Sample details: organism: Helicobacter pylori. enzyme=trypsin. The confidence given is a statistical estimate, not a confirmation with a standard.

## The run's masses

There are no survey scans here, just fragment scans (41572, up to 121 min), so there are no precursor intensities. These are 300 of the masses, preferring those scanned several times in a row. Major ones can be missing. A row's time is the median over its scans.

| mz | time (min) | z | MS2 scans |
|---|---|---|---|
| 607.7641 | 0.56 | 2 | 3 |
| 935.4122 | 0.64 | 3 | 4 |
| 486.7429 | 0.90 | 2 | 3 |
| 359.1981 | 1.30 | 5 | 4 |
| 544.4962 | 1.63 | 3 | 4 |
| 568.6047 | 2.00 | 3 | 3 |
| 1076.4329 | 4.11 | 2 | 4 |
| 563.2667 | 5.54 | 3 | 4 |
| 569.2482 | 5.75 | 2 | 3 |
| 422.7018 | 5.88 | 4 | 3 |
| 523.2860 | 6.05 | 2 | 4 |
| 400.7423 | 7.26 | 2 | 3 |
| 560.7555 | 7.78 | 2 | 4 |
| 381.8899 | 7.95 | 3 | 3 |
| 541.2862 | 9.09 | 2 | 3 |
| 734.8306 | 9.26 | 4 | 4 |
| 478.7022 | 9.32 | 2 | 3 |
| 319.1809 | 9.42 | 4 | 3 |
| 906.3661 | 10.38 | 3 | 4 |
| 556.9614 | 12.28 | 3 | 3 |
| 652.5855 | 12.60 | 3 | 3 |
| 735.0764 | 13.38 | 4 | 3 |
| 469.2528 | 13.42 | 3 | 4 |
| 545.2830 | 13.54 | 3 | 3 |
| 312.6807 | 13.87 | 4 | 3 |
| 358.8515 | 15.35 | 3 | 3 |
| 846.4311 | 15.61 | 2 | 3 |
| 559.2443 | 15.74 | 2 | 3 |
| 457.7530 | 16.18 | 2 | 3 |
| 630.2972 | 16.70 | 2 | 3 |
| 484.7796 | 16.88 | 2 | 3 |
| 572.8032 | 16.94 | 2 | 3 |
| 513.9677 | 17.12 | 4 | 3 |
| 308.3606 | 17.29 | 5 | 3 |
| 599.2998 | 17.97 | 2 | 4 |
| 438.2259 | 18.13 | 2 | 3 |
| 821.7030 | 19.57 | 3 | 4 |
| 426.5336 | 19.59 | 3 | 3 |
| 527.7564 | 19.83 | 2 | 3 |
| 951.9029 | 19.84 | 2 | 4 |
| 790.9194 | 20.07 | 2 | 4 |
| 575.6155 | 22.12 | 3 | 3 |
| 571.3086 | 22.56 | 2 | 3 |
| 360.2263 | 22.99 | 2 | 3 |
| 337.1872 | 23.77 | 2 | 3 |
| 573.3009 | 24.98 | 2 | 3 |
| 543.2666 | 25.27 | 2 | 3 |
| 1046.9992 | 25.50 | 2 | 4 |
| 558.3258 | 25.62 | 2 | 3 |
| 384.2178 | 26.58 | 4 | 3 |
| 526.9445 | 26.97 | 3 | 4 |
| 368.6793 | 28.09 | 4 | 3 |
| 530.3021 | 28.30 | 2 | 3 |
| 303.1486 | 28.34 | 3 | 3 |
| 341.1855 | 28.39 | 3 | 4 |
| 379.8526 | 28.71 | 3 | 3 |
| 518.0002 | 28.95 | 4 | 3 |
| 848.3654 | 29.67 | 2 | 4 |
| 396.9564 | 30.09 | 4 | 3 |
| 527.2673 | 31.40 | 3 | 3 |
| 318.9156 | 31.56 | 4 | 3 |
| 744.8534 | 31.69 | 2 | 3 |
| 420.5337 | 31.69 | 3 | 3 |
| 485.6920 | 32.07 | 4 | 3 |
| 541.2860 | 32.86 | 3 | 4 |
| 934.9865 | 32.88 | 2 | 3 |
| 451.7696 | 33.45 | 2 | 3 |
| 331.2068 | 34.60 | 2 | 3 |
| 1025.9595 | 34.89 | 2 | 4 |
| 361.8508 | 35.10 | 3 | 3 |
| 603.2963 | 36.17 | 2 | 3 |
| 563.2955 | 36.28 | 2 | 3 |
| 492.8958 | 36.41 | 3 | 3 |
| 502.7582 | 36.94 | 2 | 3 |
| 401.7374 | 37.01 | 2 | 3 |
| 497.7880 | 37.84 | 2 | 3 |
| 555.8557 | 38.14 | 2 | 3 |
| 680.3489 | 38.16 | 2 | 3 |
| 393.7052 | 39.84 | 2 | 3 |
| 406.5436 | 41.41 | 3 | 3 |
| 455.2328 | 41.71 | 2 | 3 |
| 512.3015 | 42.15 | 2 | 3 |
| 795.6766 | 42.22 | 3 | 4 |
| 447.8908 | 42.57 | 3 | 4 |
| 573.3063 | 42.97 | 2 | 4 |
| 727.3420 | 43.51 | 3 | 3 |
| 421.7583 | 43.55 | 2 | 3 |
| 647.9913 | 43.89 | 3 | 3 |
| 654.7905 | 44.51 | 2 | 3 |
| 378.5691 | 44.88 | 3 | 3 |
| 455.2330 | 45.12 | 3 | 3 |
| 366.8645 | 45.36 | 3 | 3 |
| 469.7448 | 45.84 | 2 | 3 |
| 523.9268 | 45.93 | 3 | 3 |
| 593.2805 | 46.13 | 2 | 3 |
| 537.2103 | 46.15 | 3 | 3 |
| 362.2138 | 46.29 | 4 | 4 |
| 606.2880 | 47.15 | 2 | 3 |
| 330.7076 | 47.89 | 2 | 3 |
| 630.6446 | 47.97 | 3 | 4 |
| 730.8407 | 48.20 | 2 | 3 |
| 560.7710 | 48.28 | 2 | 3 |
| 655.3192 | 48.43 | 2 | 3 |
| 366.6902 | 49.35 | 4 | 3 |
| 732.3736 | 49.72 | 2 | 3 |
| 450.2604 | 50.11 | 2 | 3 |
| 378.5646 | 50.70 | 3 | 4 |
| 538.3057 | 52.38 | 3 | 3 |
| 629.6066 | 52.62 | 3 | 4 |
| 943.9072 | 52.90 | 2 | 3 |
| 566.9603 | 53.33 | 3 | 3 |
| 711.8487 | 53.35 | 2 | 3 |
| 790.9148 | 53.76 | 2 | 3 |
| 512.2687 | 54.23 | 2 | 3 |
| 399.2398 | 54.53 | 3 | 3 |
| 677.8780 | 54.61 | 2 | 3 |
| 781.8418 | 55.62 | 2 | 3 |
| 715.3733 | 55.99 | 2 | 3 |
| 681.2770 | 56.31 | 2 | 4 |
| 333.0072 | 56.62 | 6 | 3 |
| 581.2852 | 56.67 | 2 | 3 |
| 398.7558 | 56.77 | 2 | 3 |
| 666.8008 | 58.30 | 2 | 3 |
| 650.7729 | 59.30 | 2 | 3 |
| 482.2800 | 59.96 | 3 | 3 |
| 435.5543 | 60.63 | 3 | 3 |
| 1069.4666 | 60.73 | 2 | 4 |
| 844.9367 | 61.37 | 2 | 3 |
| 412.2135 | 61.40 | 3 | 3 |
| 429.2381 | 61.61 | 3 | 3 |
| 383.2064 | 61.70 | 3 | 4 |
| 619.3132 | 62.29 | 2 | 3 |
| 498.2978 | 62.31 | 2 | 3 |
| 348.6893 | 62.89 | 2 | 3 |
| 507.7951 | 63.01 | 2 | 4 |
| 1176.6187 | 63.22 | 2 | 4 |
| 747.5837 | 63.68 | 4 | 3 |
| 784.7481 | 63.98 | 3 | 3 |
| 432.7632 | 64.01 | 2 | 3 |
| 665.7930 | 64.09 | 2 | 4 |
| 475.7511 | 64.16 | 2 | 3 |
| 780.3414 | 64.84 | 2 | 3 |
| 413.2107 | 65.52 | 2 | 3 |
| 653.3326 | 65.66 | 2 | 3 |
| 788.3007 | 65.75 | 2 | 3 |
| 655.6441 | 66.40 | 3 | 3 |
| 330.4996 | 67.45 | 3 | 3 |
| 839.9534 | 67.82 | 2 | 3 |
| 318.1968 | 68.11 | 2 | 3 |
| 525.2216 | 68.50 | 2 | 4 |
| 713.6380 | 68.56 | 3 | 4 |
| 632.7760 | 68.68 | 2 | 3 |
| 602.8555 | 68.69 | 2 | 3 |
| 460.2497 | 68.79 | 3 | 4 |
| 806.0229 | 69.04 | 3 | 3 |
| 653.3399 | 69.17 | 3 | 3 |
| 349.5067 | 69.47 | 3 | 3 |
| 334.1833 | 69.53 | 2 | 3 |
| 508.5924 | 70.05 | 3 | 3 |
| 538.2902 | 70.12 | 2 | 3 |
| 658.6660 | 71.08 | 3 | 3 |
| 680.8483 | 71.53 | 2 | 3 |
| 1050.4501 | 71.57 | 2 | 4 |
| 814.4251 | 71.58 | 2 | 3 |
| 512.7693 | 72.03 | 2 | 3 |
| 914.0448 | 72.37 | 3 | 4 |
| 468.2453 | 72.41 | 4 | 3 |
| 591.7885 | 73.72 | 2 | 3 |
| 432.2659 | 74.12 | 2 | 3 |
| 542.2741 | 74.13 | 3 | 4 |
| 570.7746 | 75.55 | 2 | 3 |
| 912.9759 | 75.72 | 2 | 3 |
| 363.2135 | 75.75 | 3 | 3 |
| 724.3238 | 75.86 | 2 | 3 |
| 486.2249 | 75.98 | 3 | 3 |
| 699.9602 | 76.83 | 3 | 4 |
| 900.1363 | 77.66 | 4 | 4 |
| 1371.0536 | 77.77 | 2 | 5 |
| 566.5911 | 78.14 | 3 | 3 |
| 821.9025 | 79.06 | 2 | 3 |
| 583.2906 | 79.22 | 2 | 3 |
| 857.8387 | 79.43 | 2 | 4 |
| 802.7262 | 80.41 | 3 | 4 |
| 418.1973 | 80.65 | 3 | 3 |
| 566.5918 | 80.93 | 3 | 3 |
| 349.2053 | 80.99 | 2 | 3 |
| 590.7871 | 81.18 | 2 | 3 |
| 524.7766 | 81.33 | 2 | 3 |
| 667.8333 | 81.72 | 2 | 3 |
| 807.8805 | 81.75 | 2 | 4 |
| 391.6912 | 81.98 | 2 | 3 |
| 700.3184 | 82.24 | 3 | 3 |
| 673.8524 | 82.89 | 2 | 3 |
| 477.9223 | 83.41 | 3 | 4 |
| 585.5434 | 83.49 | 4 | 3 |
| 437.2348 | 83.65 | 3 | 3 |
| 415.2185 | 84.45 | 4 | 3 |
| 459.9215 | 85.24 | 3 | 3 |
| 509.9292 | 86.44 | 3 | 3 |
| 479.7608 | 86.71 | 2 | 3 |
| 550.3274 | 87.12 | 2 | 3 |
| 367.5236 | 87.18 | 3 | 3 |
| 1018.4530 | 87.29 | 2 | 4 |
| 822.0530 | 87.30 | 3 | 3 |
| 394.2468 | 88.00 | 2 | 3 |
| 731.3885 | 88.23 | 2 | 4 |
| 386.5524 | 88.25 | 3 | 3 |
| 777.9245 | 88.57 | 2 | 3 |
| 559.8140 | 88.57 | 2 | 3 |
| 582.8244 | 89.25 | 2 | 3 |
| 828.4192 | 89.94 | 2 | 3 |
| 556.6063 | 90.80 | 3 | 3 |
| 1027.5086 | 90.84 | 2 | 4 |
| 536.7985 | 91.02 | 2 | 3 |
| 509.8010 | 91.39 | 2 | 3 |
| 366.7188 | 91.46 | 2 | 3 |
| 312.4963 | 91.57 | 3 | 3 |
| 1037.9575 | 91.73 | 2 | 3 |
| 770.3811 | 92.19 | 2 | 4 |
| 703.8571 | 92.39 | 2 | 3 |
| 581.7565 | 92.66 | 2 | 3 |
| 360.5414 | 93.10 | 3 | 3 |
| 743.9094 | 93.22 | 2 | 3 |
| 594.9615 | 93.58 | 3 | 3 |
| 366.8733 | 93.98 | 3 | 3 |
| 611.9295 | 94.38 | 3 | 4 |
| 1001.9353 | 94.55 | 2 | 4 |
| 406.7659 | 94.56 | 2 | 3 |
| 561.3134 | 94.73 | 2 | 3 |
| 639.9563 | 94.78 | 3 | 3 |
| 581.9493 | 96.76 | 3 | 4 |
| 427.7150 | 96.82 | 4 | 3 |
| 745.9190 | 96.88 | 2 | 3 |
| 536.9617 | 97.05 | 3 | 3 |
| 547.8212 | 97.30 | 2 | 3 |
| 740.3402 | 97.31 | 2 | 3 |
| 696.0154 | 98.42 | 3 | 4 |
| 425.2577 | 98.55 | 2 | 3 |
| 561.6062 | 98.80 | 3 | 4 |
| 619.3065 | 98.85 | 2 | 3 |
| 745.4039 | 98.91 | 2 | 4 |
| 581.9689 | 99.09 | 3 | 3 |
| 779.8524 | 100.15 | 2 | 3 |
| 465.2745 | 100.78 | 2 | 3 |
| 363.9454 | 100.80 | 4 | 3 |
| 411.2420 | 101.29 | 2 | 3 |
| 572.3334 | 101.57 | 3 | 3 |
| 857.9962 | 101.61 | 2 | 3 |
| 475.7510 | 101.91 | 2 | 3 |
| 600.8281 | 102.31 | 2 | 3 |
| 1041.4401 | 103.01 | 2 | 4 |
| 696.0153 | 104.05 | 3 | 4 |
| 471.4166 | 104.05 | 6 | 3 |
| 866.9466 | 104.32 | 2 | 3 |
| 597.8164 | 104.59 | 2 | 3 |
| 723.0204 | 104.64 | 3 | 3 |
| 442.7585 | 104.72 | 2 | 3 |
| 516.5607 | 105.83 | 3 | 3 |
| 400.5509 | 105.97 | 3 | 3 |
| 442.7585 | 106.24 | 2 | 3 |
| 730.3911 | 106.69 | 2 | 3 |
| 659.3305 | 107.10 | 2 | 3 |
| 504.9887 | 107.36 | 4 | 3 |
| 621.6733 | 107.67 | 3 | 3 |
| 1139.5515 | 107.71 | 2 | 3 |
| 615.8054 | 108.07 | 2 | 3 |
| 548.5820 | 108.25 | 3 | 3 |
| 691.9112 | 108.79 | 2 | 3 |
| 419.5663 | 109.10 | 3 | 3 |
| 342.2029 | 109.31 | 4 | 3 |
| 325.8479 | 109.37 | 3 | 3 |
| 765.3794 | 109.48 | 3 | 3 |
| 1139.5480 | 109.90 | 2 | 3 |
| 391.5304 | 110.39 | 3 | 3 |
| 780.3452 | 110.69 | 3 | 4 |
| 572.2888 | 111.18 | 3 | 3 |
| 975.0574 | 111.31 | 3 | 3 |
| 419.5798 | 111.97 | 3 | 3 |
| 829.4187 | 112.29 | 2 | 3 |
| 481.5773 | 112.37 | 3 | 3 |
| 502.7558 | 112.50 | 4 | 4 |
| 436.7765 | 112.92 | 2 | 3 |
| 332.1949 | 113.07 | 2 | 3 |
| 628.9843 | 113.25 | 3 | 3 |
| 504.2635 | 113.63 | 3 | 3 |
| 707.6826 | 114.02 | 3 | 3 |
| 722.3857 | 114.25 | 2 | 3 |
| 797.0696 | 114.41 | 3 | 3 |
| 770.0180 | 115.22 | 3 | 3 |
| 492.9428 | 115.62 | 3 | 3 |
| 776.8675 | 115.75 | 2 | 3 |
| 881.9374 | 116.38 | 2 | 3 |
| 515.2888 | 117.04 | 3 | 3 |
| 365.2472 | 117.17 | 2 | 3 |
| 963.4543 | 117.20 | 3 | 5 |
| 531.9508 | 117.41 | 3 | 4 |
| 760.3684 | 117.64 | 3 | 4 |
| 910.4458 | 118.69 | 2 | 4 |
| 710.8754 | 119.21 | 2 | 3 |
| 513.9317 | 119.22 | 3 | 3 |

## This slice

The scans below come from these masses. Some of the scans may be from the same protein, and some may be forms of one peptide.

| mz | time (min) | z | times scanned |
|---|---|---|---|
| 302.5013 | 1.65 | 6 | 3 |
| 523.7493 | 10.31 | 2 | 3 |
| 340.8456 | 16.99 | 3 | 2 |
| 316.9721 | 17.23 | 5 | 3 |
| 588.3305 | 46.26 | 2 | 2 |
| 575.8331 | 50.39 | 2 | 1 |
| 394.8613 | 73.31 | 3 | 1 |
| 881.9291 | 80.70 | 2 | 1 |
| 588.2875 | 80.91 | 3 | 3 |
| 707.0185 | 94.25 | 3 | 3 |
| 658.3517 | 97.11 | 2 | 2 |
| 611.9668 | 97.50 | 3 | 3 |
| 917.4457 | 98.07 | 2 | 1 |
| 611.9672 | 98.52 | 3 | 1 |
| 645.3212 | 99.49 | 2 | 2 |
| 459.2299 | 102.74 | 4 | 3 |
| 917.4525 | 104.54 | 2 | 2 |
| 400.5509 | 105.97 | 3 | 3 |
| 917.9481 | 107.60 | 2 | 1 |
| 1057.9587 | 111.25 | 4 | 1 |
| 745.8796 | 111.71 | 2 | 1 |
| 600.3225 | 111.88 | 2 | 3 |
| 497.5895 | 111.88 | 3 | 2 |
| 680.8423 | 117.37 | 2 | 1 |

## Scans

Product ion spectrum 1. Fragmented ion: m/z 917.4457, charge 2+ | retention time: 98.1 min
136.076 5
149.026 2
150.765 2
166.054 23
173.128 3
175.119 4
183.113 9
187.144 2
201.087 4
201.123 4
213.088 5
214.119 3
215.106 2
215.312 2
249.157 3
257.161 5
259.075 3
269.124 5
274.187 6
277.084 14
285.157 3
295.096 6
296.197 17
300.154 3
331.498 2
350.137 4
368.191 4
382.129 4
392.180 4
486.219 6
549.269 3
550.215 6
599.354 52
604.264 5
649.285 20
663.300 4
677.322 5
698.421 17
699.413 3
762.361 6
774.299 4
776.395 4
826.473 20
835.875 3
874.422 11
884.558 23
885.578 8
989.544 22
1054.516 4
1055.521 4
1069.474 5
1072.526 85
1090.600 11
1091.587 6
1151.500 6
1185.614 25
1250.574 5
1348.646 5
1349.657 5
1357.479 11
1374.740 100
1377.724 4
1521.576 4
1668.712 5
Peak identities: 874.422 (y7) | 1072.526 (y9 +PT) | 1185.614 (y10 +I) | 201.087 (b2 +AE) | 300.154 (b3 +V) | 486.219 (b5 +DA) | 649.285 (b6 +Y) | 762.361 (b7 +I) | 1054.516 (y9-18) | 1055.521 (y9-17) | 835.875 (b15-17^2) | 136.076 (imm(Y))
Call: AEVDAYIPTPERDTEK
Posterior probability: 75%
Other contenders: -
Source protein: Elongation factor Tu (tuf, P56003), if the peptide is right

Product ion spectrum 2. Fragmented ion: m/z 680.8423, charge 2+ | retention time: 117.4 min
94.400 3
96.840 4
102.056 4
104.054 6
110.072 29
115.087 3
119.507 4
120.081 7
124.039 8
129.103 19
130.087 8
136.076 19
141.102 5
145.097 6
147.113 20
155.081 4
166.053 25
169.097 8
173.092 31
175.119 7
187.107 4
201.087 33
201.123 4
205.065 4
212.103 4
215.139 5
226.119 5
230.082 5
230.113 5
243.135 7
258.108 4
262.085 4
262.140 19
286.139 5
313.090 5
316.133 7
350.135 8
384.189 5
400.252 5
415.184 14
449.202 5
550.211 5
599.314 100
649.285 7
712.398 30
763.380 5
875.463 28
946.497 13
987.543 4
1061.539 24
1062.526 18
Peak identities: 175.119 (y1 +R) | 599.314 (y5) | 712.398 (y6 +I) | 875.463 (y7 +Y) | 946.497 (y8 +A) | 1061.539 (y9 +D) | 201.087 (b2 +AE) | 415.184 (b4 +VD) | 649.285 (b6 +AY) | 384.189 (y3-17) | 173.092 (a2) | 286.139 (VDA internal) | 350.135 (DAY internal) | 449.202 (VDAY internal) | 102.056 (imm(E)) | 136.076 (imm(Y))
Call: AEVDAYIPTPER
Posterior probability: 99%
Other contenders: -
Source protein: Elongation factor Tu (tuf, P56003)

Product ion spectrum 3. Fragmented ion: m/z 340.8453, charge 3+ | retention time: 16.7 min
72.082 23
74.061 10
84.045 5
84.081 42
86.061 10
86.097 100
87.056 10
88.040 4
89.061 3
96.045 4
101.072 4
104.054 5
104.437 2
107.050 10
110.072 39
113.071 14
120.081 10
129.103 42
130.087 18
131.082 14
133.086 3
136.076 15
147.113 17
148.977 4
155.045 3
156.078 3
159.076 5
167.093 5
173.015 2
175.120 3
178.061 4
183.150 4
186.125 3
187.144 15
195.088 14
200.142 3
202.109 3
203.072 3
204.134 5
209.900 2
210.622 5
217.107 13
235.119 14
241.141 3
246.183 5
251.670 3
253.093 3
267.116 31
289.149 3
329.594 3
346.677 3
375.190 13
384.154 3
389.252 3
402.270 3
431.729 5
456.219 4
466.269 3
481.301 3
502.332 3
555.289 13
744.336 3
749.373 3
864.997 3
Peak identities: 147.113 (y1 +K) | 74.061 (y1^2) | 204.134 (y2 +G) | 456.219 (y4 +DH) | 555.289 (y5 +V) | 346.677 (y6^2 +H) | 749.373 (y7 +G) | 375.190 (y7^2) | 431.729 (y8^2 +I) | 159.076 (b2 +GT) | 129.103 (y1-18) | 130.087 (y1-17) | 186.125 (y2-18) | 131.082 (a2) | 167.093 (GH-28 internal) | 195.088 (GH internal) | 253.093 (DH internal) | 72.082 (imm(V)) | 84.081 (imm(K-17)) | 86.097 (imm(L/I)) | 88.040 (imm(D)) | 110.072 (imm(H))
Call: GTIGHVDHGK
Posterior probability: 99%
Other contenders: -
Source protein: Elongation factor Tu (tuf, P56003)

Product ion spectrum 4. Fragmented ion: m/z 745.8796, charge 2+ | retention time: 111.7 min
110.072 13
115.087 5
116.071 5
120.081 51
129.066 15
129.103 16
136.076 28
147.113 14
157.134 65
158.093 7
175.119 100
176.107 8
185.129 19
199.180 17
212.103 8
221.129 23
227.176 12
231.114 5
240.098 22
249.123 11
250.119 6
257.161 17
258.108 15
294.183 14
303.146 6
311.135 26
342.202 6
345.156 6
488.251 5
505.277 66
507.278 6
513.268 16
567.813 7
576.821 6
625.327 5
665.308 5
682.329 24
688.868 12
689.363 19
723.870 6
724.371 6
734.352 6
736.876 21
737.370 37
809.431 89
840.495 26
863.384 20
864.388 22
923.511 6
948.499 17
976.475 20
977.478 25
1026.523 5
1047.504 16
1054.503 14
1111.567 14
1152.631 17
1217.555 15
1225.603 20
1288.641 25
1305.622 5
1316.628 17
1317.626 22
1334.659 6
Peak identities: 175.119 (y1 +R) | 809.431 (y6) | 249.123 (b2 +FT) | 682.329 (b5 +NYR) | 1054.503 (b8 +PQF) | 1217.555 (b9 +Y) | 1316.628 (b10 +V) | 158.093 (y1-17) | 257.161 (y2-17) | 948.499 (y7-17) | 1111.567 (y8-17) | 1225.603 (y9-17) | 231.114 (b2-18) | 345.156 (b3-18) | 665.308 (b5-17) | 221.129 (a2) | 1288.641 (a10) | 736.876 (precursor-18^2) | 737.370 (precursor-17^2) | 120.081 (imm(F)) | 136.076 (imm(Y)) | 1317.626 (b10+i)
Call: FTNYRPQFYVR
Posterior probability: 99%
Other contenders: -
Source protein: Elongation factor Tu (tuf, P56003)

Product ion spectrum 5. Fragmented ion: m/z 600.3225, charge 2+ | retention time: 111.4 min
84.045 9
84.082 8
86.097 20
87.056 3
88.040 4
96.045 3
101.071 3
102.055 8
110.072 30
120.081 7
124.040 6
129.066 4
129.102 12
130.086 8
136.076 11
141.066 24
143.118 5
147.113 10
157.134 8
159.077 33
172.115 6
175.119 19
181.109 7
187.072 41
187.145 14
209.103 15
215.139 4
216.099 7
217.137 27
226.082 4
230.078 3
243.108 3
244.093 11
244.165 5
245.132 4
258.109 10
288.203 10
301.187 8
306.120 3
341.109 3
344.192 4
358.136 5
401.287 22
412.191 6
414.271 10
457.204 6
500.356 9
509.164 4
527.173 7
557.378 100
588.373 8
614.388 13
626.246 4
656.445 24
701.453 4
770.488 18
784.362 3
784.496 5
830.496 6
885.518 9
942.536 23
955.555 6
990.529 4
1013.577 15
Peak identities: 175.119 (y1 +R) | 288.203 (y2 +L) | 401.287 (y3 +L) | 500.356 (y4 +V) | 557.378 (y5 +G) | 656.445 (y6 +V) | 770.488 (y7 +N) | 885.518 (y8 +D) | 942.536 (y9 +G) | 1013.577 (y10 +A) | 187.072 (b2 +GE) | 258.109 (b3 +A) | 527.173 (b6-17) | 626.246 (b7-17) | 159.077 (a2) | 101.071 (AG-28 internal) | 129.066 (AG internal) | 230.078 (DN internal) | 244.093 (AGD internal) | 358.136 (AGDN internal) | 84.045 (imm(E-18)) | 86.097 (imm(L/I)) | 87.056 (imm(N)) | 88.040 (imm(D)) | 102.055 (imm(E))
Call: GEAGDNVGVLLR
Posterior probability: 99%
Other contenders: -
Source protein: Elongation factor Tu (tuf, P56003)

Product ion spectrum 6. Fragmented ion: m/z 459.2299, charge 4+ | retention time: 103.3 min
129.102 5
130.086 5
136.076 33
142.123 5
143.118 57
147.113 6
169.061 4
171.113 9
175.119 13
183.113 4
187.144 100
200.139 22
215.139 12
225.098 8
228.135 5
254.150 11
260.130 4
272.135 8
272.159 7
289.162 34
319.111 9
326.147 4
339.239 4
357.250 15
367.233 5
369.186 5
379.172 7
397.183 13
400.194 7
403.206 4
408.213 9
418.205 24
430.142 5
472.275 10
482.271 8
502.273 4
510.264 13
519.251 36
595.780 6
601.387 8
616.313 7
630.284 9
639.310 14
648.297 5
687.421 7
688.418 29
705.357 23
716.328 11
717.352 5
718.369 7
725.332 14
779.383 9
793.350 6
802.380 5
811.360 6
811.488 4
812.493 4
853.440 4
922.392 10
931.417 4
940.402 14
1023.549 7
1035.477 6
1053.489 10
Peak identities: 175.119 (y1 +R) | 289.162 (y2 +N) | 418.205 (y3 +E) | 519.251 (y4 +T) | 260.130 (y4^2) | 648.297 (y5 +E) | 811.360 (y6 +Y) | 940.402 (y7 +E) | 1053.489 (y8 +I) | 595.780 (y9^2 +H) | 725.332 (y12^2 +ATS) | 171.113 (b2 +GI) | 272.159 (b3 +T) | 1023.549 (b10) | 272.135 (y2-17) | 400.194 (y3-18) | 630.284 (y5-18) | 793.350 (y6-18) | 397.183 (y6-18^2) | 922.392 (y7-18) | 1035.477 (y8-18) | 716.328 (y12-18^2) | 254.150 (b3-18) | 367.233 (b4-18) | 143.118 (a2) | 187.144 (IT-28 internal) | 215.139 (IT internal) | 225.098 (SH internal) | 326.147 (TSH internal) | 136.076 (imm(Y))
Call: GITIATSHIEYETENR
Posterior probability: 99%
Other contenders: -
Source protein: Elongation factor Tu (tuf, P56003)

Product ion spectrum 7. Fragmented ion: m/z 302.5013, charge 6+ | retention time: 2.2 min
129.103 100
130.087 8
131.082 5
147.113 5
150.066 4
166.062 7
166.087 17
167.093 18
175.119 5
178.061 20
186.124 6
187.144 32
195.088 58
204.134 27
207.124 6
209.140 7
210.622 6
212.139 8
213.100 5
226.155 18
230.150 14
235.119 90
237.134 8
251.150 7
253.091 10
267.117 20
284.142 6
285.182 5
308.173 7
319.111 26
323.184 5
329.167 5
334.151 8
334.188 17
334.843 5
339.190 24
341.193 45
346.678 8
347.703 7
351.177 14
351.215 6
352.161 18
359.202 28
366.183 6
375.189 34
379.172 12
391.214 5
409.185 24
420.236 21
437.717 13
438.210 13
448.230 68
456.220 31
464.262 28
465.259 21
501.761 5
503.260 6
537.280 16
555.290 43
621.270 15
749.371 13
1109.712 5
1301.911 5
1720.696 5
Against scan 3, this peptide measures about 789.45 Da heavier. Recurring here: scan 3's y1, y2, y4, y5, y6^2, y7 and y7^2.
Peak identities: 147.113 (y1 +K) | 204.134 (y2 +G) | 341.193 (y3 +H) | 456.220 (y4 +D) | 555.290 (y5 +V) | 346.678 (y6^2 +H) | 749.371 (y7 +G) | 375.189 (y7^2) | 230.150 (b2 +TK) | 464.262 (b4 +PH) | 339.190 (b6^2 +VN) | 129.103 (y1-18) | 130.087 (y1-17) | 186.124 (y2-18) | 323.184 (y3-18) | 438.210 (y4-18) | 537.280 (y5-18) | 366.183 (y7-18^2) | 501.761 (y10-18^2) | 212.139 (b2-18) | 308.173 (IGH internal) | 334.188 (PHV internal) | 351.177 (HVN internal) | 352.161 (HVD internal) | 409.185 (GHVD internal) | 448.230 (PHVN internal)
Call: TKPHVNIGTIGHVDHGK
Posterior probability: 99%
Other contenders: -
Source protein: Elongation factor Tu (tuf, P56003)

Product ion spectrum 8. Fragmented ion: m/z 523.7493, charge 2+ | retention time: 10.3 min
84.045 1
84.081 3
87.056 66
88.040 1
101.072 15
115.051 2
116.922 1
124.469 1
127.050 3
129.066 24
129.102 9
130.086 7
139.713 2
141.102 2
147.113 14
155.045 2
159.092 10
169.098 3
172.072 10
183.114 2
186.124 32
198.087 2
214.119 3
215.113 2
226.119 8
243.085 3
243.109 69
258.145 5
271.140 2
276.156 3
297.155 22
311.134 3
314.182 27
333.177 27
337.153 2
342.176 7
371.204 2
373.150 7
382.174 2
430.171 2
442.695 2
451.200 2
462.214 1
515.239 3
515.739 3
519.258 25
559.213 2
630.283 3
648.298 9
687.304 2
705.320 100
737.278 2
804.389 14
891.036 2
Peak identities: 147.113 (y1 +K) | 276.156 (y2 +E) | 333.177 (y3 +G) | 519.258 (y4 +W) | 648.298 (y5 +E) | 705.320 (y6 +G) | 804.389 (y7 +V) | 129.066 (b2 +AG) | 243.109 (b3 +N) | 342.176 (b4 +V) | 129.102 (y1-18) | 130.086 (y1-17) | 258.145 (y2-18) | 630.283 (y5-18) | 687.304 (y6-18) | 382.174 (b5-17) | 101.072 (a2) | 215.113 (a3) | 314.182 (a4) | 515.239 (precursor-17^2) | 172.072 (GN internal) | 186.124 (NV-28 internal) | 214.119 (NV internal) | 271.140 (GNV internal) | 373.150 (GEW internal) | 430.171 (GEWG internal) | 84.045 (imm(E-18)) | 84.081 (imm(K-17)) | 87.056 (imm(N)) | 159.092 (imm(W)) | 515.739 (precursor-17^2+i)
Call: AGNVGEWGEK
Posterior probability: 99%
Other contenders: -
Source protein: Elongation factor Tu (tuf, P56003)

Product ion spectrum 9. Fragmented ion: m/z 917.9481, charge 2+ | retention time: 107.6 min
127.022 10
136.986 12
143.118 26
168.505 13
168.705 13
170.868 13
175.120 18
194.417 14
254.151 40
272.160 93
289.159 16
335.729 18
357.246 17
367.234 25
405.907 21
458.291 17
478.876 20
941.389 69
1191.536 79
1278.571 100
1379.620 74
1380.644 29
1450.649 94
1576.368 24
Against scan 6, the neutral mass is about 0.99 Da heavier. Recurring here: that scan's b3 and y1. Shifted by that mass: that scan's y7 to 941.389.
Peak identities: 175.120 (y1 +R) | 941.389 (y7) | 1191.536 (y9 +HI) | 1278.571 (y10 +S) | 1379.620 (y11 +T) | 1450.649 (y12 +A) | 272.160 (b3 +GIT) | 254.151 (b3-18) | 367.234 (b4-18) | 143.118 (a2)
Call: GITIATSHIEYETEN[Deamidated]R
Posterior probability: 65%
Other contenders: -
Source protein: Elongation factor Tu (tuf, P56003), if the peptide is right

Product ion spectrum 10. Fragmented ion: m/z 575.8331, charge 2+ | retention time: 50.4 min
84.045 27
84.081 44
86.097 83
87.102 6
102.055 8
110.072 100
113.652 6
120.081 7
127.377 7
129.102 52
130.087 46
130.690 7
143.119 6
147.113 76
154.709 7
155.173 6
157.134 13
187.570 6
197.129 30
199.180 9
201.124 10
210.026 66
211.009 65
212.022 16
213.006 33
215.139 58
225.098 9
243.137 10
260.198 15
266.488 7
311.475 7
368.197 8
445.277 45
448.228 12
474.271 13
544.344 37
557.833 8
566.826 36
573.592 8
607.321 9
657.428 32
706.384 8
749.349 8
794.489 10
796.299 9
Peak identities: 147.113 (y1 +K) | 260.198 (y2 +I) | 445.277 (y4 +GQ) | 544.344 (y5 +V) | 657.428 (y6 +L) | 794.489 (y7 +H) | 243.137 (b2 +EL) | 607.321 (b5 +NHL) | 706.384 (b6 +V) | 129.102 (y1-18) | 130.087 (y1-17) | 102.055 (a1) | 215.139 (a2) | 566.826 (precursor-18^2) | 84.045 (imm(E-18)) | 84.081 (imm(K-17)) | 86.097 (imm(L/I)) | 110.072 (imm(H))
Call: ELNHLVGQIK
Posterior probability: 99%
Other contenders: -
Source protein: Dentin sialophosphopreproprotein (F7218_01960, A0A7K1NZ44)

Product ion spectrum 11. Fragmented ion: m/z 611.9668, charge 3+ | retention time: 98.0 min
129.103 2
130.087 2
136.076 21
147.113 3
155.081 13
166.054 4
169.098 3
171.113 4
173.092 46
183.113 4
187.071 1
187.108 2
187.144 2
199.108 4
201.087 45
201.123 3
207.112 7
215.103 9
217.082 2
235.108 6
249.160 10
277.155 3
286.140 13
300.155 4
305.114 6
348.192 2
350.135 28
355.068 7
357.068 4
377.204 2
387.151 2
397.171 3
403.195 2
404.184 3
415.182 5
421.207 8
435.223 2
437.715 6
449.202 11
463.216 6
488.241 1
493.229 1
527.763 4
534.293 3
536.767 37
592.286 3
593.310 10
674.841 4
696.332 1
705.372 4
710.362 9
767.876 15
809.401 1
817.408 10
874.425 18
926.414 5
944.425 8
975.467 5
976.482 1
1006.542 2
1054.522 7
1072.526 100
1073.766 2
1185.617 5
Relative to scan 2, this peptide measures about 473.21 Da heavier. Recurring here: that scan's b2 and b4. Moved by the same mass: scan 2's y5 to 1072.526 (y9 here), y6 to 1185.617 (y10 here).
Peak identities: 147.113 (y1 +K) | 377.204 (y3 +TE) | 874.425 (y7) | 437.715 (y7^2) | 975.467 (y8 +T) | 488.241 (y8^2) | 1072.526 (y9 +P) | 536.767 (y9^2) | 1185.617 (y10 +I) | 593.310 (y10^2) | 674.841 (y11^2 +Y) | 710.362 (y12^2 +A) | 767.876 (y13^2 +D) | 817.408 (y14^2 +V) | 201.087 (b2 +AE) | 300.155 (b3 +V) | 415.182 (b4 +D) | 129.103 (y1-18) | 130.087 (y1-17) | 1054.522 (y9-18) | 527.763 (y9-18^2) | 397.171 (b4-18) | 173.092 (a2) | 171.113 (PT-28 internal) | 187.071 (DA internal) | 187.108 (VD-28 internal) | 199.108 (PT internal) | 207.112 (AY-28 internal) | 215.103 (VD internal) | 217.082 (DT internal) | 235.108 (AY internal) | 249.160 (YI-28 internal) | 277.155 (YI internal) | 286.140 (VDA internal) | 348.192 (AYI internal) | 350.135 (DAY internal) | 449.202 (VDAY internal) | 463.216 (DAYI internal) | 696.332 (PTPERD internal) | 136.076 (imm(Y))
Call: AEVDAYIPTPERDTEK
Posterior probability: 99%
Other contenders: -
Source protein: Elongation factor Tu (tuf, P56003)

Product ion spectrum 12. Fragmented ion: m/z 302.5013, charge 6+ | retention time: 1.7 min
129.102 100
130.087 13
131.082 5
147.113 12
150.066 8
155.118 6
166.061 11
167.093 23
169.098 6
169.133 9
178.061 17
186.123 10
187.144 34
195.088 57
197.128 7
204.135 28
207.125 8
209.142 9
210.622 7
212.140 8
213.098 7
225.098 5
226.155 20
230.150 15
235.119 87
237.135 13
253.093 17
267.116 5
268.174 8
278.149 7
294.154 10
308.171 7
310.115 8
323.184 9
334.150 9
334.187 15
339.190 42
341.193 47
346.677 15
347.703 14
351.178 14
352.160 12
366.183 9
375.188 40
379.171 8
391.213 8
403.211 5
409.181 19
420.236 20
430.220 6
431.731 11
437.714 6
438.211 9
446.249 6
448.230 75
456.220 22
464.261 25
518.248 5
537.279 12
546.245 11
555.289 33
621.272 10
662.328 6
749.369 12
The same precursor as scan 7. Recurring here: scan 7's y1, y2, y3, y4, y5, y6^2, y7 and y7^2.
Peak identities: 147.113 (y1 +K) | 204.135 (y2 +G) | 341.193 (y3 +H) | 456.220 (y4 +D) | 555.289 (y5 +V) | 278.149 (y5^2) | 346.677 (y6^2 +H) | 749.369 (y7 +G) | 375.188 (y7^2) | 431.731 (y8^2 +I) | 230.150 (b2 +TK) | 464.261 (b4 +PH) | 339.190 (b6^2 +VN) | 129.102 (y1-18) | 130.087 (y1-17) | 186.123 (y2-18) | 323.184 (y3-18) | 438.211 (y4-18) | 537.279 (y5-18) | 366.183 (y7-18^2) | 212.140 (b2-18) | 446.249 (b4-18) | 294.154 (GHV internal) | 308.171 (IGH internal) | 310.115 (DHG internal) | 334.187 (PHV internal) | 351.178 (HVN internal) | 352.160 (HVD internal) | 409.181 (GHVD internal) | 448.230 (PHVN internal)
Call: TKPHVNIGTIGHVDHGK
Posterior probability: 99%
Other contenders: -
Source protein: Elongation factor Tu (tuf, P56003)

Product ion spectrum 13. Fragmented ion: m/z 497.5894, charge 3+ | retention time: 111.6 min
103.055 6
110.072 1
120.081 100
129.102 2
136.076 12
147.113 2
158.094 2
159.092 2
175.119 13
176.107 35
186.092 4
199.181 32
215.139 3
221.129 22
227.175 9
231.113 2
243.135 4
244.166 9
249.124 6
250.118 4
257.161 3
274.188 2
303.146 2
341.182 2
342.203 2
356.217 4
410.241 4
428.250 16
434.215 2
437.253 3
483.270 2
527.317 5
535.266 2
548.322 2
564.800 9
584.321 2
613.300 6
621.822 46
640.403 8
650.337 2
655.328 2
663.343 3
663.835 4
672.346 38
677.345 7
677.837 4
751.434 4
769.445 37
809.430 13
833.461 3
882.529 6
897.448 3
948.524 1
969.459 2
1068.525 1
The same neutral mass as scan 4, at another charge and at about the same time. The peaks in common include that scan's b2, y1 and y6.
Peak identities: 175.119 (y1 +R) | 274.188 (y2 +V) | 437.253 (y3 +Y) | 584.321 (y4 +F) | 809.430 (y6 +PQ) | 483.270 (y7^2 +R) | 564.800 (y8^2 +Y) | 621.822 (y9^2 +N) | 672.346 (y10^2 +T) | 249.124 (b2 +FT) | 158.094 (y1-17) | 257.161 (y2-17) | 663.343 (y10-18^2) | 663.835 (y10-17^2) | 231.113 (b2-18) | 221.129 (a2) | 434.215 (NYR internal) | 535.266 (TNYR internal) | 120.081 (imm(F)) | 136.076 (imm(Y))
Call: FTNYRPQFYVR
Posterior probability: 99%
Other contenders: -
Source protein: Elongation factor Tu (tuf, P56003)

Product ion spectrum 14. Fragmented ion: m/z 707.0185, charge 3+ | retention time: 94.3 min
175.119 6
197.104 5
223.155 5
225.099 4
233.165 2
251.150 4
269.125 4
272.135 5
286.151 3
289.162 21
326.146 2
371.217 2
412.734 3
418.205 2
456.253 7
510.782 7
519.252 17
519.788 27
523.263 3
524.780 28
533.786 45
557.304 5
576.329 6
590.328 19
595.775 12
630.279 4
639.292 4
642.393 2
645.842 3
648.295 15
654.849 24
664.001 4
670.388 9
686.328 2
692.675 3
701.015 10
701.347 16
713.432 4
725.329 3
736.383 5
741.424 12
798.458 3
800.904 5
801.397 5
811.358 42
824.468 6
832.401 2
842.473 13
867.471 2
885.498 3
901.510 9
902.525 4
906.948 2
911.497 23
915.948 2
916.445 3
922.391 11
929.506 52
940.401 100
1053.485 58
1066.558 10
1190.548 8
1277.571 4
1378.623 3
Against scan 6, the neutral mass is about 285.14 Da heavier. Shared peaks include scan 6's y3, y4, y5, y6, y7, y8, y9^2 and y12^2. Shifted by that mass: that scan's b2 to 456.253 (b4 here), b3 to 557.304 (b5 here).
Peak identities: 175.119 (y1 +R) | 289.162 (y2 +N) | 418.205 (y3 +E) | 519.252 (y4 +T) | 648.295 (y5 +E) | 811.358 (y6 +Y) | 940.401 (y7 +E) | 1053.485 (y8 +I) | 1190.548 (y9 +H) | 595.775 (y9^2) | 1277.571 (y10 +S) | 639.292 (y10^2) | 1378.623 (y11 +T) | 725.329 (y12^2 +A) | 832.401 (y14^2 +TI) | 664.001 (y17^3 +RGI) | 286.151 (b2 +ER) | 456.253 (b4 +GI) | 557.304 (b5 +T) | 670.388 (b6 +I) | 741.424 (b7 +A) | 371.217 (b7^2) | 842.473 (b8 +T) | 929.506 (b9 +S) | 1066.558 (b10 +H) | 533.786 (b10^2) | 590.328 (b11^2 +I) | 654.849 (b12^2 +E) | 736.383 (b13^2 +Y) | 800.904 (b14^2 +E) | 915.948 (b16^2 +TE) | 272.135 (y2-17) | 630.279 (y5-18) | 922.391 (y7-18) | 269.125 (b2-17) | 326.146 (b3-17) | 824.468 (b8-18) | 412.734 (b8-18^2) | 911.497 (b9-18) | 524.780 (b10-18^2) | 645.842 (b12-18^2) | 906.948 (b16-18^2) | 642.393 (a6) | 713.432 (a7) | 901.510 (a9) | 701.015 (precursor-18^3) | 701.347 (precursor-17^3) | 197.104 (SH-28 internal) | 223.155 (HI-28 internal) | 225.099 (SH internal) | 251.150 (HI internal) | 916.445 (b16^2+i)
Call: ERGITIATSHIEYETENR
Posterior probability: 95%
Other contenders: -
Source protein: Elongation factor Tu (tuf, P56003)

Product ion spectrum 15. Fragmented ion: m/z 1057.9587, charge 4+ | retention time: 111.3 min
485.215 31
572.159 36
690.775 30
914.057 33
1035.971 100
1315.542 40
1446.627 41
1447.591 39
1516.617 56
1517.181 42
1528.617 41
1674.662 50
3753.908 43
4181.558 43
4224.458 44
Peak identities: 1516.617 (y14) | 1315.542 (b12) | 1674.662 (b15 +MNN) | 1446.627 (b26-18^2) | 485.215 (PMQQ internal)
Call: IDGDDRDDLNDAMNNPMQQPVQQTPTNNM[Oxidation]GNTHANDSK at M+1
Posterior probability: 20%
Other contenders: IDGDDRDDLNDAMNNPM[Oxidation]QQPVQQTPTNNMGNTHANDSK at M+1 (confidence 15%)
Source protein: Dentin sialophosphopreproprotein (F7218_01960, A0A7K1NZ44), if the peptide is right

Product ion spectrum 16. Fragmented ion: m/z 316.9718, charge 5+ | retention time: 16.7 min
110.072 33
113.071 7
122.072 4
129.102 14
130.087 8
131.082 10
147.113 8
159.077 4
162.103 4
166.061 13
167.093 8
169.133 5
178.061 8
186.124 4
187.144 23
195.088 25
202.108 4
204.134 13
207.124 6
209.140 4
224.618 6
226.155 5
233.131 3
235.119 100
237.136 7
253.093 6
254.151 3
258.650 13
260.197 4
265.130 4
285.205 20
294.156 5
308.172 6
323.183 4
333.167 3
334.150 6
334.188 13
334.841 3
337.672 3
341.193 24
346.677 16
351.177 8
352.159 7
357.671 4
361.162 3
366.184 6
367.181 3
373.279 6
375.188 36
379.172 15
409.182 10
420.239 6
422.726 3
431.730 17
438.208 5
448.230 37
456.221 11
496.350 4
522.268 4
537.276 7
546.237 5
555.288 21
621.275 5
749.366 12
Compared with scan 7, the neutral mass is about 229.14 Da lighter. The peaks in common include that scan's y1, y2, y3, y4, y5, y6^2, y7 and y7^2. Moved by the same mass, divided by the ion's charge: that scan's b4 to 235.119 (b2 here), b6^2 to 224.618 (b4^2 here).
Peak identities: 147.113 (y1 +K) | 204.134 (y2 +G) | 341.193 (y3 +H) | 456.221 (y4 +D) | 555.288 (y5 +V) | 346.677 (y6^2 +H) | 749.366 (y7 +G) | 375.188 (y7^2) | 431.730 (y8^2 +I) | 235.119 (b2 +PH) | 334.188 (b3 +V) | 448.230 (b4 +N) | 224.618 (b4^2) | 129.102 (y1-18) | 130.087 (y1-17) | 186.124 (y2-18) | 323.183 (y3-18) | 438.208 (y4-18) | 537.276 (y5-18) | 337.672 (y6-18^2) | 366.184 (y7-18^2) | 422.726 (y8-18^2) | 207.124 (a2) | 131.082 (GT-28 internal) | 159.077 (GT internal) | 167.093 (GH-28 internal) | 195.088 (GH internal) | 209.140 (HV-28 internal) | 237.136 (HV internal) | 253.093 (DH internal) | 294.156 (GHV internal) | 308.172 (IGH internal) | 351.177 (HVN internal) | 352.159 (HVD internal) | 409.182 (GHVD internal) | 110.072 (imm(H))
Call: PHVNIGTIGHVDHGK
Posterior probability: 99%
Other contenders: -
Source protein: Elongation factor Tu (tuf, P56003)

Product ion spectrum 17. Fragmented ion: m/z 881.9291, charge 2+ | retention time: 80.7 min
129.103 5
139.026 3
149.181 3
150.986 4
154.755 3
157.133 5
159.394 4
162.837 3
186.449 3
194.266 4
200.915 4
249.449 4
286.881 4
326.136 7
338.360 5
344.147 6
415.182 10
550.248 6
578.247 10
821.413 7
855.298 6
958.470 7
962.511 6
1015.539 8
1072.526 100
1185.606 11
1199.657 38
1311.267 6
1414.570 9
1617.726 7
Relative to scan 11, the neutral mass is about 71.03 Da lighter. Shared peaks include scan 11's y9 and y10. Moved by the same mass: scan 11's b4 to 344.147 (b3 here).
Peak identities: 1072.526 (y9) | 1185.606 (y10 +I) | 344.147 (b3 +EVD) | 415.182 (b4 +A) | 578.247 (b5 +Y) | 129.103 (y1-18) | 326.136 (b3-18) | 550.248 (a5)
Call: EVDAYIPTPERDTEK
Posterior probability: 85%
Other contenders: -
Source protein: Elongation factor Tu (tuf, P56003)

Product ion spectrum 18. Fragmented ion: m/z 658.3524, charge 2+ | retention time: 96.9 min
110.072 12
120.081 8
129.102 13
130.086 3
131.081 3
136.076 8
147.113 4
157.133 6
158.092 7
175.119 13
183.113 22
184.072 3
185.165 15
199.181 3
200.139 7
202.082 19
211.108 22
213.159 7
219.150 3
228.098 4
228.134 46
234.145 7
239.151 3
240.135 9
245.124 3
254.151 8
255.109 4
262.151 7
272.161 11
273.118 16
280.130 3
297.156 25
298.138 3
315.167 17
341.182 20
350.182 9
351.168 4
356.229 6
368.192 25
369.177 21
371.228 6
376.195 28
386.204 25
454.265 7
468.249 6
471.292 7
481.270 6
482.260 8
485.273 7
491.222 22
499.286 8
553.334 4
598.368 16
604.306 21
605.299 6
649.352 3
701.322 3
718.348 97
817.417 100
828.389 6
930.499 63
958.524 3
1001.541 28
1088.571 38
Peak identities: 175.119 (y1 +R) | 262.151 (y2 +S) | 376.195 (y3 +N) | 491.222 (y4 +D) | 604.306 (y5 +L) | 718.348 (y6 +N) | 817.417 (y7 +V) | 930.499 (y8 +L) | 1001.541 (y9 +A) | 1088.571 (y10 +S) | 228.134 (b2 +LN) | 315.167 (b3 +S) | 386.204 (b4 +A) | 499.286 (b5 +L) | 158.092 (y1-17) | 245.124 (y2-17) | 701.322 (y6-17) | 351.168 (y6-17^2) | 211.108 (b2-17) | 297.156 (b3-18) | 298.138 (b3-17) | 368.192 (b4-18) | 369.177 (b4-17) | 482.260 (b5-17) | 200.139 (a2) | 471.292 (a5) | 649.352 (precursor-18^2) | 184.072 (NS-18 internal) | 185.165 (LV-28 internal) | 202.082 (NS internal) | 213.159 (LV internal) | 254.151 (SAL-18 internal) | 255.109 (NSA-18 internal) | 272.161 (SAL internal) | 273.118 (NSA internal) | 371.228 (SALV internal)
Call: LNSALVNLDNSR
Posterior probability: 99%
Other contenders: -
Source protein: Dentin sialophosphopreproprotein (F7218_01960, A0A7K1NZ44)

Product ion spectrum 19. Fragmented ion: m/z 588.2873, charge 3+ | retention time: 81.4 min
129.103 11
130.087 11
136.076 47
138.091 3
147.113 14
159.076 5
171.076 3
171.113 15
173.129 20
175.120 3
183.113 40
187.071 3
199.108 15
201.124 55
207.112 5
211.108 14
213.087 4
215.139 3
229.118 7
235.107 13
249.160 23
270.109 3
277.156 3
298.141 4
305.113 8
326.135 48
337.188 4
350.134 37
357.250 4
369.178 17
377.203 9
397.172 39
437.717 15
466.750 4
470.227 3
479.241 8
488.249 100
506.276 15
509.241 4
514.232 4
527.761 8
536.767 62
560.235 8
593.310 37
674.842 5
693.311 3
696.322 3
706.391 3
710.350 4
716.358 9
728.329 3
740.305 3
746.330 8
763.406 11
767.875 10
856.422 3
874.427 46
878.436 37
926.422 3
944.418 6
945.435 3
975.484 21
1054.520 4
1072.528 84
Relative to scan 11, the neutral mass is about 71.04 Da lighter. Recurring here: that scan's y7, y7^2, y8, y9, y9^2, y10^2, y11^2 and y13^2. Moved by the same mass: scan 11's b3 to 229.118 (b2 here).
Peak identities: 147.113 (y1 +K) | 377.203 (y3 +TE) | 874.427 (y7) | 437.717 (y7^2) | 975.484 (y8 +T) | 1072.528 (y9 +P) | 536.767 (y9^2) | 593.310 (y10^2 +I) | 674.842 (y11^2 +Y) | 767.875 (y13^2 +DA) | 229.118 (b2 +EV) | 129.103 (y1-18) | 130.087 (y1-17) | 856.422 (y7-18) | 1054.520 (y9-18) | 527.761 (y9-18^2) | 211.108 (b2-18) | 326.135 (b3-18) | 397.172 (b4-18) | 560.235 (b5-18) | 201.124 (a2) | 159.076 (DA-28 internal) | 171.113 (PT-28 internal) | 187.071 (DA internal) | 199.108 (PT internal) | 207.112 (AY-28 internal) | 235.107 (AY internal) | 249.160 (YI-28 internal) | 277.156 (YI internal) | 350.134 (DAY internal) | 136.076 (imm(Y))
Call: EVDAYIPTPERDTEK
Posterior probability: 99%
Other contenders: -
Source protein: Elongation factor Tu (tuf, P56003)

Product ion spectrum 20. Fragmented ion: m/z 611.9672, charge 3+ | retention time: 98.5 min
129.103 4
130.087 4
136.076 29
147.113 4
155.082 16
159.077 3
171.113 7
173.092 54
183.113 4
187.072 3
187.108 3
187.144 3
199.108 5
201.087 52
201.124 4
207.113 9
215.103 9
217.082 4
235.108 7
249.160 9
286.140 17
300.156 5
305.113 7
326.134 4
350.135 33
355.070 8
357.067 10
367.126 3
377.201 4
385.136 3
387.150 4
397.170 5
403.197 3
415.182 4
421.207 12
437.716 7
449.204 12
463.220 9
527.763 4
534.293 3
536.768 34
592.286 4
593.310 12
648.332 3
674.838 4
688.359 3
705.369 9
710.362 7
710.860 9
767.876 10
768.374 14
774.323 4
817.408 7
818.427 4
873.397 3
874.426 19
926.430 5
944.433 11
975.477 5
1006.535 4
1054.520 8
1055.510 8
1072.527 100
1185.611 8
Same precursor as scan 11. The peaks in common include that scan's y9, y9^2, y10, y10^2, y11^2, y12^2, y13^2 and y14^2.
Peak identities: 147.113 (y1 +K) | 377.201 (y3 +TE) | 648.332 (y5 +RD) | 874.426 (y7 +PE) | 437.716 (y7^2) | 975.477 (y8 +T) | 1072.527 (y9 +P) | 536.768 (y9^2) | 1185.611 (y10 +I) | 593.310 (y10^2) | 674.838 (y11^2 +Y) | 710.362 (y12^2 +A) | 767.876 (y13^2 +D) | 817.408 (y14^2 +V) | 201.087 (b2 +AE) | 300.156 (b3 +V) | 415.182 (b4 +D) | 129.103 (y1-18) | 130.087 (y1-17) | 1054.520 (y9-18) | 1055.510 (y9-17) | 527.763 (y9-18^2) | 397.170 (b4-18) | 173.092 (a2) | 159.077 (DA-28 internal) | 171.113 (PT-28 internal) | 187.072 (DA internal) | 187.108 (VD-28 internal) | 199.108 (PT internal) | 207.113 (AY-28 internal) | 215.103 (VD internal) | 217.082 (DT internal) | 235.108 (AY internal) | 286.140 (VDA internal) | 350.135 (DAY internal) | 449.204 (VDAY internal) | 463.220 (DAYI internal) | 136.076 (imm(Y)) | 710.860 (y12^2+i) | 768.374 (y13^2+i)
Call: AEVDAYIPTPERDTEK
Posterior probability: 99%
Other contenders: -
Source protein: Elongation factor Tu (tuf, P56003)

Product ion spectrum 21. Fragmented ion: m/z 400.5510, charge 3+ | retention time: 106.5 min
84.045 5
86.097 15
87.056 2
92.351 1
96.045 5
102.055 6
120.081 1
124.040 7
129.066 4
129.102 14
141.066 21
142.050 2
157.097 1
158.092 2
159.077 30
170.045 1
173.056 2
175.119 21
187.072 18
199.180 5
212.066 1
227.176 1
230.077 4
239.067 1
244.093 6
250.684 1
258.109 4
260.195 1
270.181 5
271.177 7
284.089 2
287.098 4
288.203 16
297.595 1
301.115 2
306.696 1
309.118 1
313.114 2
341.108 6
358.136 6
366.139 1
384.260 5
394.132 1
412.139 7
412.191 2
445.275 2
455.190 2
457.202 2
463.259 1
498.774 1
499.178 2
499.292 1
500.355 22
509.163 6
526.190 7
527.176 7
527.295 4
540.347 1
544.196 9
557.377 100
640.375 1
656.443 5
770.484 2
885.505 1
Same neutral mass as scan 5, at another charge, but 5 min earlier. The peaks in common include scan 5's b3, y1, y2, y4, y5, y6, y7 and y8.
Peak identities: 175.119 (y1 +R) | 288.203 (y2 +L) | 500.355 (y4 +VL) | 250.684 (y4^2) | 557.377 (y5 +G) | 656.443 (y6 +V) | 770.484 (y7 +N) | 885.505 (y8 +D) | 187.072 (b2 +GE) | 258.109 (b3 +A) | 544.196 (b6 +GDN) | 158.092 (y1-17) | 271.177 (y2-17) | 384.260 (y3-17) | 540.347 (y5-17) | 463.259 (y9-17^2) | 498.774 (y10-17^2) | 412.139 (b5-18) | 526.190 (b6-18) | 527.176 (b6-17) | 159.077 (a2) | 129.066 (AG internal) | 129.102 (VG-28 internal) | 157.097 (VG internal) | 173.056 (GD internal) | 199.180 (LL-28 internal) | 227.176 (LL internal) | 230.077 (DN internal) | 244.093 (AGD internal) | 270.181 (GVL internal) | 287.098 (GDN internal) | 358.136 (AGDN internal) | 84.045 (imm(E-18)) | 86.097 (imm(L/I)) | 87.056 (imm(N)) | 102.055 (imm(E))
Call: GEAGDNVGVLLR
Posterior probability: 99%
Other contenders: -
Source protein: Elongation factor Tu (tuf, P56003)

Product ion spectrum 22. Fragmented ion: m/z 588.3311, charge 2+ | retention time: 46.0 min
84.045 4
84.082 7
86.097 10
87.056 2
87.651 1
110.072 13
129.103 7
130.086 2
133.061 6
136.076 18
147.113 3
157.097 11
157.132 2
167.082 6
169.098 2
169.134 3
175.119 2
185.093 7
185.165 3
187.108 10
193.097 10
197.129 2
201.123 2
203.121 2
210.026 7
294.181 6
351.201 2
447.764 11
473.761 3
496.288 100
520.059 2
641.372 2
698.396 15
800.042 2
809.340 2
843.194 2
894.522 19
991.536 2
Peak identities: -
Call: no reliable match

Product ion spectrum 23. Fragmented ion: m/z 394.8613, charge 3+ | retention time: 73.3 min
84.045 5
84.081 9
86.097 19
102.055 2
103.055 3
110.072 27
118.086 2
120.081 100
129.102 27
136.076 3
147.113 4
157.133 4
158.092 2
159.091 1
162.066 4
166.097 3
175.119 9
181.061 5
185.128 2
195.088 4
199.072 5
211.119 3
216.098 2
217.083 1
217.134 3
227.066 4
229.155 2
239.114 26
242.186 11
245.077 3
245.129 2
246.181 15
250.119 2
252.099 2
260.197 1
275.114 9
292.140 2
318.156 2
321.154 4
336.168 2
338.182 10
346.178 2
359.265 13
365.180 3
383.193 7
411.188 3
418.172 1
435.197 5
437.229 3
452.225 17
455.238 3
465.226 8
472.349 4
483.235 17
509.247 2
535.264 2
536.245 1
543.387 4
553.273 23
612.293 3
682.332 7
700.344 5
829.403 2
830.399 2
Peak identities: 175.119 (y1 +R) | 338.182 (y2 +Y) | 452.225 (y3 +N) | 553.273 (y4 +T) | 700.344 (y5 +F) | 239.114 (b2 +HT) | 336.168 (b3 +P) | 483.235 (b4 +F) | 158.092 (y1-17) | 321.154 (y2-17) | 435.197 (y3-17) | 535.264 (y4-18) | 536.245 (y4-17) | 682.332 (y5-18) | 829.403 (y6-18) | 318.156 (b3-18) | 465.226 (b4-18) | 612.293 (b5-18) | 211.119 (a2) | 455.238 (a4) | 216.098 (TN internal) | 217.134 (PF-28 internal) | 245.129 (PF internal) | 346.178 (TPF internal) | 110.072 (imm(H)) | 120.081 (imm(F)) | 136.076 (imm(Y))
Call: HTPFFTNYR
Posterior probability: 99%
Other contenders: -
Source protein: Elongation factor Tu (tuf, P56003)

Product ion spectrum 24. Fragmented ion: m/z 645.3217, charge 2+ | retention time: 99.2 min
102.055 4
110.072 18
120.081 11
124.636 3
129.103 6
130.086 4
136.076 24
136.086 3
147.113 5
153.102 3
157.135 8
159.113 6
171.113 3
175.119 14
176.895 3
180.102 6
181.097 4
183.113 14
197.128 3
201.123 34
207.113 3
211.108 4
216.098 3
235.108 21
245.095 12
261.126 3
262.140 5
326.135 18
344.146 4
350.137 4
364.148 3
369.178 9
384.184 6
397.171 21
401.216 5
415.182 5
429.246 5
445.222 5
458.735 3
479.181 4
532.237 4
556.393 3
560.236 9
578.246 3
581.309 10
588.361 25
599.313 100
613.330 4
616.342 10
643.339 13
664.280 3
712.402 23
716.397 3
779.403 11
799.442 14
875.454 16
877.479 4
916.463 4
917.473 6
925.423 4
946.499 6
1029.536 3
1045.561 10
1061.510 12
Relative to scan 2, this peptide measures about 71.04 Da lighter. Shared peaks include that scan's y1, y5, y6, y7 and y8. Moved by the same mass: scan 2's b4 to 344.146 (b3 here), b6 to 578.246 (b5 here).
Peak identities: 175.119 (y1 +R) | 401.216 (y3 +PE) | 599.313 (y5 +PT) | 712.402 (y6 +I) | 875.454 (y7 +Y) | 946.499 (y8 +A) | 1061.510 (y9 +D) | 344.146 (b3 +EVD) | 415.182 (b4 +A) | 578.246 (b5 +Y) | 384.184 (y3-17) | 581.309 (y5-18) | 211.108 (b2-18) | 326.135 (b3-18) | 397.171 (b4-18) | 560.236 (b5-18) | 102.055 (a1) | 201.123 (a2) | 207.113 (AY-28 internal) | 235.108 (AY internal) | 350.137 (DAY internal) | 136.076 (imm(Y))
Call: EVDAYIPTPER
Posterior probability: 99%
Other contenders: -
Source protein: Elongation factor Tu (tuf, P56003)

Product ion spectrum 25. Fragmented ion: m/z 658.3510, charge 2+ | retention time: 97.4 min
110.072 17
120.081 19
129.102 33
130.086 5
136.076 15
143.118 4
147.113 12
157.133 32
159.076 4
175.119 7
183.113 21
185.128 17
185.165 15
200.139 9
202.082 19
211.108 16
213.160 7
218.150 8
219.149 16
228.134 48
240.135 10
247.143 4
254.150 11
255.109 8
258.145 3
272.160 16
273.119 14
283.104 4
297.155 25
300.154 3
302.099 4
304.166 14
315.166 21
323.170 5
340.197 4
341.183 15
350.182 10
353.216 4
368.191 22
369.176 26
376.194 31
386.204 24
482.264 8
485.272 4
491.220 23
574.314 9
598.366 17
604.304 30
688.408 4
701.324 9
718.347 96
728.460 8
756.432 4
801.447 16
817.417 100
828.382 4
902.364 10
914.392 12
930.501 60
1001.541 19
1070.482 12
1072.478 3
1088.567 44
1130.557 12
Same precursor as scan 18. Recurring here: scan 18's y3, y4, y5, y6, y7, y8, y9 and y10.
Peak identities: 175.119 (y1 +R) | 376.194 (y3 +NS) | 491.220 (y4 +D) | 604.304 (y5 +L) | 718.347 (y6 +N) | 817.417 (y7 +V) | 930.501 (y8 +L) | 1001.541 (y9 +A) | 1088.567 (y10 +S) | 228.134 (b2 +LN) | 315.166 (b3 +S) | 386.204 (b4 +A) | 701.324 (y6-17) | 211.108 (b2-17) | 297.155 (b3-18) | 368.191 (b4-18) | 369.176 (b4-17) | 482.264 (b5-17) | 200.139 (a2) | 157.133 (AL-28 internal) | 159.076 (SA internal) | 185.128 (AL internal) | 185.165 (LV-28 internal) | 202.082 (NS internal) | 213.160 (LV internal) | 254.150 (SAL-18 internal) | 255.109 (NSA-18 internal) | 272.160 (SAL internal) | 273.119 (NSA internal)
Call: LNSALVNLDNSR
Posterior probability: 99%
Other contenders: -
Source protein: Dentin sialophosphopreproprotein (F7218_01960, A0A7K1NZ44)

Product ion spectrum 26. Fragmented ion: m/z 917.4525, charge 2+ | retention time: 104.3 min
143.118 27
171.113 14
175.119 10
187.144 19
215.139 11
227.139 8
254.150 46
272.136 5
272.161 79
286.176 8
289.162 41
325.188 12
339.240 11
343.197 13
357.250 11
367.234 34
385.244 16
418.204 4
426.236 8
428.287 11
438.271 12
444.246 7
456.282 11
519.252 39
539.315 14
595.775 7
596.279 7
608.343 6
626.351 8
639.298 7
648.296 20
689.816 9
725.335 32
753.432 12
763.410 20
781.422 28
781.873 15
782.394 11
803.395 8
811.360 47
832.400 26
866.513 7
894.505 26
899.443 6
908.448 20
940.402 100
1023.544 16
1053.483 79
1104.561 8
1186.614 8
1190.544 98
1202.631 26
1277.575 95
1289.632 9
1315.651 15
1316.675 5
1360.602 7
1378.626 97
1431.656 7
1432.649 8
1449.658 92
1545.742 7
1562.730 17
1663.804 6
The same neutral mass as scan 6, in a different charge state. Recurring here: scan 6's y3, y4, y5, y6, y7, y8, y9^2 and y12^2.
Peak identities: 175.119 (y1 +R) | 289.162 (y2 +N) | 418.204 (y3 +E) | 519.252 (y4 +T) | 648.296 (y5 +E) | 811.360 (y6 +Y) | 940.402 (y7 +E) | 1053.483 (y8 +I) | 1190.544 (y9 +H) | 595.775 (y9^2) | 1277.575 (y10 +S) | 639.298 (y10^2) | 1378.626 (y11 +T) | 689.816 (y11^2) | 1449.658 (y12 +A) | 725.335 (y12^2) | 781.873 (y13^2 +I) | 1663.804 (y14 +T) | 832.400 (y14^2) | 171.113 (b2 +GI) | 272.161 (b3 +T) | 385.244 (b4 +I) | 456.282 (b5 +A) | 781.422 (b8 +TSH) | 894.505 (b9 +I) | 1023.544 (b10 +E) | 1186.614 (b11 +Y) | 1315.651 (b12 +E) | 1545.742 (b14 +TE) | 272.136 (y2-17) | 1360.602 (y11-18) | 1431.656 (y12-18) | 254.150 (b3-18) | 367.234 (b4-18) | 438.271 (b5-18) | 539.315 (b6-18) | 626.351 (b7-18) | 763.410 (b8-18) | 143.118 (a2) | 357.250 (a4) | 428.287 (a5) | 866.513 (a9) | 908.448 (precursor-18^2) | 187.144 (IT-28 internal) | 215.139 (IT internal) | 286.176 (TIA internal) | 596.279 (y9^2+i) | 1432.649 (y12-18+i)
Call: GITIATSHIEYETENR
Posterior probability: 99%
Other contenders: -
Source protein: Elongation factor Tu (tuf, P56003)

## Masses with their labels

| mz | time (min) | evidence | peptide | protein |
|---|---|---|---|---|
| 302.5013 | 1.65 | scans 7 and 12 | TKPHVNIGTIGHVDHGK | tuf |
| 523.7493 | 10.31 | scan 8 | AGNVGEWGEK | tuf |
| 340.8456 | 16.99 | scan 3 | GTIGHVDHGK | tuf |
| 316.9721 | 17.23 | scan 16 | PHVNIGTIGHVDHGK | tuf |
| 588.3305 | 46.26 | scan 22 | unknown | - |
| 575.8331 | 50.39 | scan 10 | ELNHLVGQIK | Dentin sialophosphopreproprotein (A0A7K1NZ44) |
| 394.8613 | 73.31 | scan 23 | HTPFFTNYR | tuf |
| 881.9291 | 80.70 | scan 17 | EVDAYIPTPERDTEK | tuf |
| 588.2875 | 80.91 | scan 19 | EVDAYIPTPERDTEK | tuf |
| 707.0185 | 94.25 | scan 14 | ERGITIATSHIEYETENR | tuf |
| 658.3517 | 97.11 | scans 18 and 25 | LNSALVNLDNSR | Dentin sialophosphopreproprotein (A0A7K1NZ44) |
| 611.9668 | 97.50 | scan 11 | AEVDAYIPTPERDTEK | tuf |
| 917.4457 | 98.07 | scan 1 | AEVDAYIPTPERDTEK (uncertain) | tuf, if the peptide is right |
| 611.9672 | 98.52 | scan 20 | AEVDAYIPTPERDTEK | tuf |
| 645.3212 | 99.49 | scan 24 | EVDAYIPTPER | tuf |
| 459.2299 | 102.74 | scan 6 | GITIATSHIEYETENR | tuf |
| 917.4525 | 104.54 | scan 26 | GITIATSHIEYETENR | tuf |
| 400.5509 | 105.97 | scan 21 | GEAGDNVGVLLR | tuf |
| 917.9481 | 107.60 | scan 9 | GITIATSHIEYETEN[Deamidated]R (uncertain) | tuf, if the peptide is right |
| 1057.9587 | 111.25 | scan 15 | IDGDDRDDLNDAMNNPMQQPVQQTPTNNM[Oxidation]GNTHANDSK at M+1 (only a guess) | Dentin sialophosphopreproprotein (A0A7K1NZ44), if the peptide is right |
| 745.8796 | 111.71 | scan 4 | FTNYRPQFYVR | tuf |
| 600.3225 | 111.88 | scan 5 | GEAGDNVGVLLR | tuf |
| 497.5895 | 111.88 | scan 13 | FTNYRPQFYVR | tuf |
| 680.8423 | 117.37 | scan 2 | AEVDAYIPTPER | tuf |

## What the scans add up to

- Scans 2, 3, 4, 5, 6, 7, 8, 11, 12, 13, 14, 16, 17, 19, 20, 21, 23, 24 and 26: 13 peptides of Elongation factor Tu (tuf, P56003). These scans cover residues 9-25, 58-75, 184-193, 199-214, 274-285 and 325-339 of its 399 residues. Scans 1 and 9 may belong here too.
- Scans 10, 18 and 25: 2 peptides of Dentin sialophosphopreproprotein (F7218_01960, A0A7K1NZ44). These scans cover residues 283-294 and 321-330 of its 607 residues. Scan 15 may belong here too.